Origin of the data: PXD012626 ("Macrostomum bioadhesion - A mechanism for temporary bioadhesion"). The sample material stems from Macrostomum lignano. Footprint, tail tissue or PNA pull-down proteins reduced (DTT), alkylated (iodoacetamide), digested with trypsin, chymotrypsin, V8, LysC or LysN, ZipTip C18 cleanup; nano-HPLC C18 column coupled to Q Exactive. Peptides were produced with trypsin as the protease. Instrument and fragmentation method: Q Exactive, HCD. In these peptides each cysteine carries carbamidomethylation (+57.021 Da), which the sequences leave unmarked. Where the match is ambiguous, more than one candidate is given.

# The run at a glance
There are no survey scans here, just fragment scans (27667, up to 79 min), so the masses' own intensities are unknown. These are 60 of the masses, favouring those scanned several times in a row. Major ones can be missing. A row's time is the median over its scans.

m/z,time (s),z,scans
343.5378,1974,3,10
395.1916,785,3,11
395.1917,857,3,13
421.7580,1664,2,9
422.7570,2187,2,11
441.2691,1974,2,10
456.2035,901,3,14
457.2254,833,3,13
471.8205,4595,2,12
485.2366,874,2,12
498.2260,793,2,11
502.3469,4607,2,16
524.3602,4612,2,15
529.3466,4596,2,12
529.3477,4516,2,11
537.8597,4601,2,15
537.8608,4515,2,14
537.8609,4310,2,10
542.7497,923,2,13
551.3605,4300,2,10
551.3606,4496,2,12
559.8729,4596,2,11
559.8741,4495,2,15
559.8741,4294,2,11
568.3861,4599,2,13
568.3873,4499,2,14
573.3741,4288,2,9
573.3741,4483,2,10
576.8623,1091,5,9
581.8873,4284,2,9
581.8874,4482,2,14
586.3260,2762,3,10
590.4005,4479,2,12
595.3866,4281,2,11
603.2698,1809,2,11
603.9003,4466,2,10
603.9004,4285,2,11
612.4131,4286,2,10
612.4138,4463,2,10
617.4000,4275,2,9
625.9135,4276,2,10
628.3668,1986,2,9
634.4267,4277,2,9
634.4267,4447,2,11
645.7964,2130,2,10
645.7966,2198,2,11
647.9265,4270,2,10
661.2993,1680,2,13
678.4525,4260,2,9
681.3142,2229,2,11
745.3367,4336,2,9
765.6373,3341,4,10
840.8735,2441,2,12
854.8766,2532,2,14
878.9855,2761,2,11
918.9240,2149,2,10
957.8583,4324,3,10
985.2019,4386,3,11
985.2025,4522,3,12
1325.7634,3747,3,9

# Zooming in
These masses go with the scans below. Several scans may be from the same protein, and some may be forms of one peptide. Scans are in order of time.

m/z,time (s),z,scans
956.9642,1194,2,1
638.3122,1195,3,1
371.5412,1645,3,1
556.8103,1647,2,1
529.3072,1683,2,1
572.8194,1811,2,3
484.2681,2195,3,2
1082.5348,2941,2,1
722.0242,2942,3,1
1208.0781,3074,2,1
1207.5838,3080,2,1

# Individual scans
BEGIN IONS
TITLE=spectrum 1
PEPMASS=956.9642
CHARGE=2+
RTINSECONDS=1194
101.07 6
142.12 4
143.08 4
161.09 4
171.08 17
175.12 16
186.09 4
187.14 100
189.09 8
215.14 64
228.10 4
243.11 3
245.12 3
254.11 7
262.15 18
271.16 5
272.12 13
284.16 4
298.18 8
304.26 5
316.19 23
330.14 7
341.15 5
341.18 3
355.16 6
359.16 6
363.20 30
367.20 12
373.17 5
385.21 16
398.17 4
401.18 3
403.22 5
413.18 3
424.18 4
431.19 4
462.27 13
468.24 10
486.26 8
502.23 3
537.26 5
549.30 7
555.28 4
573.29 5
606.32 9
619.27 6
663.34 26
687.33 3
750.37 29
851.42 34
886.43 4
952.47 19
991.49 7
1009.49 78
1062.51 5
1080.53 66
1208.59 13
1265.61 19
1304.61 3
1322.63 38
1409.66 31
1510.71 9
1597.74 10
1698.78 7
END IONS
First choice: TITSTSGGQAGTTSGGSVTSR
Confidence: confident, 99%
Assignments: 101.07 imm. Q; 161.09 internal-TS-28; 171.08 internal-TS-18; 175.12 y1; 186.09 internal-GQ; 187.14 a2; 189.09 internal-TS; 215.14 b2; 243.11 internal-GGQ; 245.12 y2-17; 262.15 y2; 298.18 b3-18; 316.19 b3; 330.14 internal-SGGQ; 363.20 y3; 385.21 b4-18; 403.22 b4; 462.27 y4; 486.26 b5-18; 549.30 y5; 573.29 b6-18; 606.32 y6; 663.34 y7; 687.33 b8-18; 750.37 y8; 851.42 y9; 886.43 b10-18; 952.47 y10; 991.49 y11-18; 1009.49 y11; 1062.51 b12; 1080.53 y12; 1208.59 y13; 1265.61 y14; 1304.61 y15-18; 1322.63 y15; 1409.66 y16; 1510.71 y17; 1597.74 y18; 1698.78 y19

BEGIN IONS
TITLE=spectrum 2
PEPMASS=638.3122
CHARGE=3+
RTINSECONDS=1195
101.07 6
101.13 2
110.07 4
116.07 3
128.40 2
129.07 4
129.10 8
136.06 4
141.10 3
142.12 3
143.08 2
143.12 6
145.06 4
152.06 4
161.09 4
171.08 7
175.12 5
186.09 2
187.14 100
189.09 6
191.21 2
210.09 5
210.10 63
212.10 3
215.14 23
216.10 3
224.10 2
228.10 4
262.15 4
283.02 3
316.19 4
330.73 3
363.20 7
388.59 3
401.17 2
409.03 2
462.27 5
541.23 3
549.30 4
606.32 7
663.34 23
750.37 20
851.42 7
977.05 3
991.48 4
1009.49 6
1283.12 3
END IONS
The same neutral mass as scan 1, at another charge and at about the same time. Shared peaks include scan 1's y3, y4, y5, y6, y7, y8, y9 and y11.
First choice: TITSTSGGQAGTTSGGSVTSR
Confidence: confident, 99%
Assignments: 101.07 imm. Q; 129.07 internal-AG; 145.06 internal-SG; 161.09 internal-TS-28; 171.08 internal-TS-18; 175.12 y1; 186.09 internal-GQ; 187.14 a2; 189.09 internal-TS; 215.14 b2; 262.15 y2; 316.19 b3; 363.20 y3; 462.27 y4; 549.30 y5; 606.32 y6; 663.34 y7; 750.37 y8; 851.42 y9; 991.48 y11-18; 1009.49 y11

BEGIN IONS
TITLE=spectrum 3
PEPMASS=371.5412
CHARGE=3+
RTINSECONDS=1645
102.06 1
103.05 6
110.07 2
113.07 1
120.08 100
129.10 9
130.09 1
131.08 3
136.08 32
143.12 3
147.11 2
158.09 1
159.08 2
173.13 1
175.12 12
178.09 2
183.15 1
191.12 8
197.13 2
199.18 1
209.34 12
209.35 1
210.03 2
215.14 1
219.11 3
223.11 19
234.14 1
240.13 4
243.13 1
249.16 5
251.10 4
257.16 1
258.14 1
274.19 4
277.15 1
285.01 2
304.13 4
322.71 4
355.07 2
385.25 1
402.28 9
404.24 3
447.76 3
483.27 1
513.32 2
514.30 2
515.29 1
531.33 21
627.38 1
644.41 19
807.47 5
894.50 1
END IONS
First choice: FASYIEKVR
Confidence: confident, 99%
Assignments: 102.06 imm. E; 120.08 imm. F; 131.08 internal-AS-28; 136.08 imm. Y; 158.09 y1-17; 159.08 internal-AS; 175.12 y1; 191.12 a2; 215.14 internal-IE-28; 219.11 b2; 223.11 internal-SY-28; 240.13 internal-EK-18; 243.13 internal-IE; 249.16 internal-YI-28; 251.10 internal-SY; 257.16 y2-17; 258.14 internal-EK; 274.19 y2; 277.15 internal-YI; 322.71 y5^2; 385.25 y3-17; 402.28 y3; 404.24 y6^2; 447.76 y7^2; 483.27 y8^2; 513.32 y4-18; 514.30 y4-17; 531.33 y4; 627.38 y5-17; 644.41 y5; 807.47 y6; 894.50 y7

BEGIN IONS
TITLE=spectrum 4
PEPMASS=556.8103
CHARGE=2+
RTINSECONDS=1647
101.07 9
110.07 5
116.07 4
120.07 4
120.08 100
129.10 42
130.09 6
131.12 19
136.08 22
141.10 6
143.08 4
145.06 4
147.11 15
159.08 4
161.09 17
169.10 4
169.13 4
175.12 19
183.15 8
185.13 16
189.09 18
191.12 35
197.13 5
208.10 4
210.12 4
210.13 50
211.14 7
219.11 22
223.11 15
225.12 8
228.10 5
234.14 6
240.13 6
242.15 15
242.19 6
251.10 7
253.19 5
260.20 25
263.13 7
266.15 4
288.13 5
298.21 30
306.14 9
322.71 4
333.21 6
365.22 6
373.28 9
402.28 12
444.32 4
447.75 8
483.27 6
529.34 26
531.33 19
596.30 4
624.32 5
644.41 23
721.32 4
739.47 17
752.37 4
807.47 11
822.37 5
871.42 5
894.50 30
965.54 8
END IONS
Same neutral mass as scan 3, at another charge and at about the same time. Shared peaks include that scan's y3, y4, y5, y5^2, y6, y7, y7^2 and y8^2.
First choice: FASYIEKVR
Confidence: confident, 99%
Assignments: 120.08 imm. F; 136.08 imm. Y; 159.08 internal-AS; 175.12 y1; 191.12 a2; 219.11 b2; 223.11 internal-SY-28; 251.10 internal-SY; 288.13 b3-18; 306.14 b3; 322.71 y5^2; 402.28 y3; 447.75 y7^2; 483.27 y8^2; 531.33 y4; 644.41 y5; 807.47 y6; 894.50 y7; 965.54 y8

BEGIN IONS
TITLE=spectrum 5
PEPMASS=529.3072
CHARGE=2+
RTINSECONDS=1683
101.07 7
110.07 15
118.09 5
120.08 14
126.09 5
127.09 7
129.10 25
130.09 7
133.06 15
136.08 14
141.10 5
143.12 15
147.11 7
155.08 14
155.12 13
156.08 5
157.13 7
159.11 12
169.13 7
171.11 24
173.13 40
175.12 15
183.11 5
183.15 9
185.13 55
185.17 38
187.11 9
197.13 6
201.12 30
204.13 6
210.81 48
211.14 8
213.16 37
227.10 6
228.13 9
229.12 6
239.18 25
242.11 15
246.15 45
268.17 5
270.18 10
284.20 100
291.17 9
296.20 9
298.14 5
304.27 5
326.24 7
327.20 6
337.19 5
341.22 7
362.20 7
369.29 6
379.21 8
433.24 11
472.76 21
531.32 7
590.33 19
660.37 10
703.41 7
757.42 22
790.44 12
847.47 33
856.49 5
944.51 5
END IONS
First choice: LPGSLSVQTR
Confidence: leaning, 80%
Assignments: 101.07 imm. Q; 175.12 y1; 183.15 a2; 211.14 b2; 268.17 b3; 337.19 b4-18; 472.76 y9^2; 590.33 y5; 703.41 y6; 790.44 y7; 847.47 y8; 944.51 y9

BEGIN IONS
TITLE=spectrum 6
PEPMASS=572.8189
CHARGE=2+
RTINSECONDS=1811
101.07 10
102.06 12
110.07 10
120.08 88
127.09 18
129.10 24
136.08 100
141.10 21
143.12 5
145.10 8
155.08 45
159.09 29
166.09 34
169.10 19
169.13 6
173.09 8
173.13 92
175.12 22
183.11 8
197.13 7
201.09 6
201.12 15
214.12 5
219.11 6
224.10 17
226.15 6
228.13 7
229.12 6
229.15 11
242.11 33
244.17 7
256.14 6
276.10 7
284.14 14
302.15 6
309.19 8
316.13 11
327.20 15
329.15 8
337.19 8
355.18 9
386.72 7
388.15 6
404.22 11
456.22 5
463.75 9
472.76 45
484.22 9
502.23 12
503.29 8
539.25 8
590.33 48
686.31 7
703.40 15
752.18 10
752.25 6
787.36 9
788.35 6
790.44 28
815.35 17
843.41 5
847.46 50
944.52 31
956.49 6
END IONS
First choice: SLPGSLSVQTR
Confidence: confident, 99%
Assignments: 101.07 imm. Q; 173.13 a2; 175.12 y1; 183.11 b2-18; 201.12 b2; 224.10 internal-PGS-18; 242.11 internal-PGS; 337.19 b4-18; 386.72 y7-18^2; 404.22 y3; 463.75 y9-18^2; 472.76 y9^2; 503.29 y4; 590.33 y5; 703.40 y6; 790.44 y7; 847.46 y8; 944.52 y9

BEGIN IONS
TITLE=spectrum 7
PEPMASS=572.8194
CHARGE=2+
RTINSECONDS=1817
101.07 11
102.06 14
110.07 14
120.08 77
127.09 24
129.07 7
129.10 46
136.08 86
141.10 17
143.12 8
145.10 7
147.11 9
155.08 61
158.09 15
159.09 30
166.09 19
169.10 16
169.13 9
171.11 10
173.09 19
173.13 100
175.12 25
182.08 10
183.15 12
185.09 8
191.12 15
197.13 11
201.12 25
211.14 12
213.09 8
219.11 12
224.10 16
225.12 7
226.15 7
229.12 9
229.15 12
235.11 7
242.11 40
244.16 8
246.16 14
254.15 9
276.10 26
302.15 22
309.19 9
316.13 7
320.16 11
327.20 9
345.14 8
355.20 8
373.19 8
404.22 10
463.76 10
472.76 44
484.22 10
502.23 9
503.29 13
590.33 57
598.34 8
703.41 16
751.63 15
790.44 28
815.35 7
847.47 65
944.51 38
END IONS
Same precursor as scan 6 and at about the same time. Recurring here: scan 6's y3, y4, y5, y6, y7, y8, y9 and y9^2.
First choice: SLPGSLSVQTR
Confidence: confident, 99%
Assignments: 101.07 imm. Q; 158.09 y1-17; 173.13 a2; 175.12 y1; 201.12 b2; 224.10 internal-PGS-18; 242.11 internal-PGS; 327.20 a4; 355.20 b4; 404.22 y3; 463.76 y9-18^2; 472.76 y9^2; 503.29 y4; 590.33 y5; 703.41 y6; 790.44 y7; 847.47 y8; 944.51 y9

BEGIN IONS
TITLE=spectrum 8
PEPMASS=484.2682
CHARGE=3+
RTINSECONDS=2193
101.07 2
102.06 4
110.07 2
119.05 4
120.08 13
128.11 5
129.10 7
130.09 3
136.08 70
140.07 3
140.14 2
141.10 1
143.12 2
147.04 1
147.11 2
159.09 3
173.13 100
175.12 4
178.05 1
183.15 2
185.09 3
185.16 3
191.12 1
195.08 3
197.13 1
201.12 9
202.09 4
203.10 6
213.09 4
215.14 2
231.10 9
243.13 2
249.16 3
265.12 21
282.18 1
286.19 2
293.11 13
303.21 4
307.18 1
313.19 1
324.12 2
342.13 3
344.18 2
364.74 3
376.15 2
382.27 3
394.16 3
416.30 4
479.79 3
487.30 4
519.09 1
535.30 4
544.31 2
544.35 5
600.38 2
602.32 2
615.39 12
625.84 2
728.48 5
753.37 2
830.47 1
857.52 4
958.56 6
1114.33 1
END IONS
First choice: SLYETELAQLRK
Confidence: confident, 99%
Assignments: 101.07 imm. Q; 102.06 imm. E; 129.10 y1-18; 130.09 y1-17; 136.08 imm. Y; 147.11 y1; 173.13 a2; 201.12 b2; 203.10 internal-ET-28; 213.09 internal-ET-18; 215.14 internal-EL-28; 231.10 internal-ET; 243.13 internal-EL; 265.12 internal-YE-28; 286.19 y2-17; 293.11 internal-YE; 303.21 y2; 313.19 internal-LAQ; 344.18 internal-TEL; 364.74 y6^2; 376.15 internal-YET-18; 394.16 internal-YET; 416.30 y3; 479.79 y8^2; 535.30 y9-18^2; 544.31 y9^2; 544.35 y4; 615.39 y5; 625.84 y10^2; 728.48 y6; 857.52 y7; 958.56 y8

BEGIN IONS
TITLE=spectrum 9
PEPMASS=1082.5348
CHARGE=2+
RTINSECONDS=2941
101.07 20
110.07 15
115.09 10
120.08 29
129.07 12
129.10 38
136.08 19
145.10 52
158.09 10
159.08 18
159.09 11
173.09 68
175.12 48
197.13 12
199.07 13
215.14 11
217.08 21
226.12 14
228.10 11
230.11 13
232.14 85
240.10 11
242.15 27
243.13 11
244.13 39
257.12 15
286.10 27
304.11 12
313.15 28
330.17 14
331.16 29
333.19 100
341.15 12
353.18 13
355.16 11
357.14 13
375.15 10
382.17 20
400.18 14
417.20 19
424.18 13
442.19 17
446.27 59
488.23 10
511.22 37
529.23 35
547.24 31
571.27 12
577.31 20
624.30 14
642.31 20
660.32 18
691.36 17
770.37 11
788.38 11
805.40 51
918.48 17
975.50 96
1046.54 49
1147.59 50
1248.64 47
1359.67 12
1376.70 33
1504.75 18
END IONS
First choice: TAASSELQQTTAGLNNMLTGR
Confidence: confident, 99%
Assignments: 101.07 imm. Q; 129.07 internal-AG; 145.10 a2; 158.09 y1-17; 159.08 internal-AS; 173.09 b2; 175.12 y1; 197.13 internal-LT-18; 199.07 internal-SE-18; 215.14 internal-LT; 217.08 internal-SE; 226.12 b3-18; 230.11 internal-QT; 232.14 y2; 242.15 internal-LQ; 243.13 internal-EL; 244.13 b3; 257.12 internal-QQ; 286.10 internal-SSE-18; 304.11 internal-SSE; 313.15 b4-18; 330.17 internal-SEL; 331.16 b4; 333.19 y3; 375.15 internal-ASSE; 400.18 b5-18; 417.20 internal-SSEL; 446.27 y4; 529.23 b6-18; 547.24 b6; 577.31 y5; 642.31 b7-18; 660.32 b7; 691.36 y6; 770.37 b8-18; 788.38 b8; 805.40 y7; 918.48 y8; 975.50 y9; 1046.54 y10; 1147.59 y11; 1248.64 y12; 1359.67 b14; 1376.70 y13; 1504.75 y14

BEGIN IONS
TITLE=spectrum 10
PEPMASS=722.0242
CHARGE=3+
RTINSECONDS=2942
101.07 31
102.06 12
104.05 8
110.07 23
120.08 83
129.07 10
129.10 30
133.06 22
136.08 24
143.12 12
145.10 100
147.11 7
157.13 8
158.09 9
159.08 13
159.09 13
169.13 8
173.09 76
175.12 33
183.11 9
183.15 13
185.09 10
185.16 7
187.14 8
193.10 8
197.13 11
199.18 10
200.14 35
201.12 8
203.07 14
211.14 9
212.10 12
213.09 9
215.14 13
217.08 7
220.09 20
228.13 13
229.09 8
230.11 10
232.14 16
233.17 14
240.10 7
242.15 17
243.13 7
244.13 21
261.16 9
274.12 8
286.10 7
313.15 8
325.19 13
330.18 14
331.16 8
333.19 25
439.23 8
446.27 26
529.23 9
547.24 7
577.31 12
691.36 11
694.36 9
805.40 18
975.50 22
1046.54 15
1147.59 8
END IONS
Same neutral mass as scan 9, in a different charge state and at about the same time. Shared peaks include scan 9's y3, y4, y5, y6, y7, y9, y10 and y11.
First choice: TAASSELQQTTAGLNNMLTGR
Confidence: confident, 99%
Assignments: 101.07 imm. Q; 102.06 imm. E; 104.05 imm. M; 129.07 internal-AG; 145.10 a2; 158.09 y1-17; 159.08 internal-AS; 173.09 b2; 175.12 y1; 187.14 internal-LT-28; 197.13 internal-LT-18; 200.14 internal-LN-28; 212.10 internal-QT-18; 215.14 internal-LT; 217.08 internal-SE; 228.13 internal-LN; 229.09 internal-NN; 230.11 internal-QT; 232.14 y2; 242.15 internal-LQ; 243.13 internal-EL; 244.13 b3; 313.15 b4-18; 331.16 b4; 333.19 y3; 446.27 y4; 529.23 b6-18; 547.24 b6; 577.31 y5; 691.36 y6; 805.40 y7; 975.50 y9; 1046.54 y10; 1147.59 y11

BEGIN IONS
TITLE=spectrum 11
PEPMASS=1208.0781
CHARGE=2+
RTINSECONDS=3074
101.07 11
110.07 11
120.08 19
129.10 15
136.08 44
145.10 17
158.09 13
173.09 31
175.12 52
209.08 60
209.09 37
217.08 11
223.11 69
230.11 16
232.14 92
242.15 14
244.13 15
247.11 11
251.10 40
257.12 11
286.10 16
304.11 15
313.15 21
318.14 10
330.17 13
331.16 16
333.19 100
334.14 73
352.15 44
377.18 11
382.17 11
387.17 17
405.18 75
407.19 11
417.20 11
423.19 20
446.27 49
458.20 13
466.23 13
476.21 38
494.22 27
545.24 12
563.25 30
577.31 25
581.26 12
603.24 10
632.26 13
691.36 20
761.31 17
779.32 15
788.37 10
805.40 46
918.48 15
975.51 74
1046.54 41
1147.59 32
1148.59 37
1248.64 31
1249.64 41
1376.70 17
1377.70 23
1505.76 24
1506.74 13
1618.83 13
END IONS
Against scan 9, the neutral mass is about 251.09 Da heavier. The peaks in common include that scan's y6, y7, y8, y9, y10, y11, y12 and y13.
First choice: SYTAASSELQ(deam)QTTAGLNNMLTGR
Confidence: leaning, 80%
Close rivals: SYTAASSELQQ(deam)TTAGLNNMLTGR [doubtful, 20%]
These differ only in where the modification sits.
Assignments, assuming the first: 101.07 imm. Q; 136.08 imm. Y; 145.10 internal-TA-28; 158.09 y1-17; 173.09 internal-TA; 175.12 y1; 217.08 internal-SE; 223.11 a2; 230.11 internal-QT; 232.14 y2; 242.15 internal-AGL; 244.13 internal-TAA; 251.10 b2; 286.10 internal-SSE-18; 304.11 internal-SSE; 313.15 internal-QTT-18; 330.17 internal-SEL; 331.16 internal-QTT; 333.19 y3; 334.14 b3-18; 352.15 b3; 405.18 b4-18; 407.19 internal-YTAA; 417.20 internal-SSEL; 423.19 b4; 446.27 y4; 466.23 a5; 476.21 b5-18; 494.22 b5; 563.25 b6-18; 577.31 y5; 581.26 b6; 691.36 y6; 779.32 b8-18; 788.37 y7-17; 805.40 y7; 918.48 y8; 975.51 y9; 1046.54 y10; 1147.59 y11; 1148.59 y11 13C; 1248.64 y12; 1249.64 y12 13C; 1376.70 y13; 1377.70 y13 13C; 1618.83 y15

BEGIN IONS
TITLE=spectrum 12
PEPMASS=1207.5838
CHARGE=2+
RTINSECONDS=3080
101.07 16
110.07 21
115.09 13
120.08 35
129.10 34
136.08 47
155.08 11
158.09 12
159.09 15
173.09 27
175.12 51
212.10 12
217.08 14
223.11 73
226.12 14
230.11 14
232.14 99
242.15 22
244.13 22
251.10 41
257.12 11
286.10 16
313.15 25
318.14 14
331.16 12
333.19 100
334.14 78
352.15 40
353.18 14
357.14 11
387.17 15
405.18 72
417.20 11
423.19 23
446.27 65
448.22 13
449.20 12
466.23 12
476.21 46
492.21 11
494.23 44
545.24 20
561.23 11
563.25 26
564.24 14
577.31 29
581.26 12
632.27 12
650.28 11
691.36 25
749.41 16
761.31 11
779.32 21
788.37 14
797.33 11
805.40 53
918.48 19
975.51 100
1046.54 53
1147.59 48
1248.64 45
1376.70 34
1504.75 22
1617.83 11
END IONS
Against scan 9, this peptide measures about 250.10 Da heavier. The peaks in common include scan 9's y7, y8, y9, y10, y11, y12, y13 and y14. Shifted by that mass: scan 9's b2 to 423.19 (b4 here), b3 to 494.23 (b5 here), b4 to 581.26 (b6 here), b6 to 797.33 (b8 here).
First choice: SYTAASSELQQTTAGLNNMLTGR
Confidence: confident, 99%
Assignments: 101.07 imm. Q; 136.08 imm. Y; 155.08 internal-TA-18; 158.09 y1-17; 173.09 internal-TA; 175.12 y1; 212.10 internal-QT-18; 217.08 internal-SE; 223.11 a2; 226.12 internal-TAA-18; 230.11 internal-QT; 232.14 y2; 242.15 internal-LQ; 244.13 internal-TAA; 251.10 b2; 257.12 internal-QQ; 313.15 internal-QTT-18; 331.16 internal-QTT; 333.19 y3; 334.14 b3-18; 352.15 b3; 405.18 b4-18; 417.20 internal-SSEL; 423.19 b4; 446.27 y4; 466.23 a5; 476.21 b5-18; 494.23 b5; 563.25 b6-18; 577.31 y5; 581.26 b6; 650.28 b7-18; 691.36 y6; 779.32 b8-18; 788.37 y7-17; 797.33 b8; 805.40 y7; 918.48 y8; 975.51 y9; 1046.54 y10; 1147.59 y11; 1248.64 y12; 1376.70 y13; 1504.75 y14; 1617.83 y15

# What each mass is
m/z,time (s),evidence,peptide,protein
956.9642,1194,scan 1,TITSTSGGQAGTTSGGSVTSR,IF rod domain-containing protein (A0A267DRI3)
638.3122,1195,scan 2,TITSTSGGQAGTTSGGSVTSR,IF rod domain-containing protein (A0A267DRI3)
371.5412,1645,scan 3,FASYIEKVR,IF rod domain-containing protein (A0A267DRI3)
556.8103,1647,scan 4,FASYIEKVR,IF rod domain-containing protein (A0A267DRI3)
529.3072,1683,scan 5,LPGSLSVQTR (uncertain),"IF rod domain-containing protein (A0A267DRI3), if the peptide is right"
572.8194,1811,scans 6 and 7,SLPGSLSVQTR,IF rod domain-containing protein (A0A267DRI3)
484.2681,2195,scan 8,SLYETELAQLRK,IF rod domain-containing protein (A0A267DRI3)
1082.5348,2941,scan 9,TAASSELQQTTAGLNNMLTGR,IF rod domain-containing protein (A0A267DRI3)
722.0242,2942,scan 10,TAASSELQQTTAGLNNMLTGR,IF rod domain-containing protein (A0A267DRI3)
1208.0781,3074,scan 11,SYTAASSELQ(deam)QTTAGLNNMLTGR (site uncertain),IF rod domain-containing protein (A0A267DRI3)
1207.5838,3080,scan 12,SYTAASSELQQTTAGLNNMLTGR,IF rod domain-containing protein (A0A267DRI3)

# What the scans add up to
- Scans 1, 2, 3, 4, 6, 7, 8, 9, 10, 11 and 12: 6 peptides of IF rod domain-containing protein (BOX15_Mlig002432g2, A0A267DRI3). These scans cover residues 15-35, 60-70, 82-104, 118-126 and 155-166 of its 641 residues. Scan 5 may belong here too.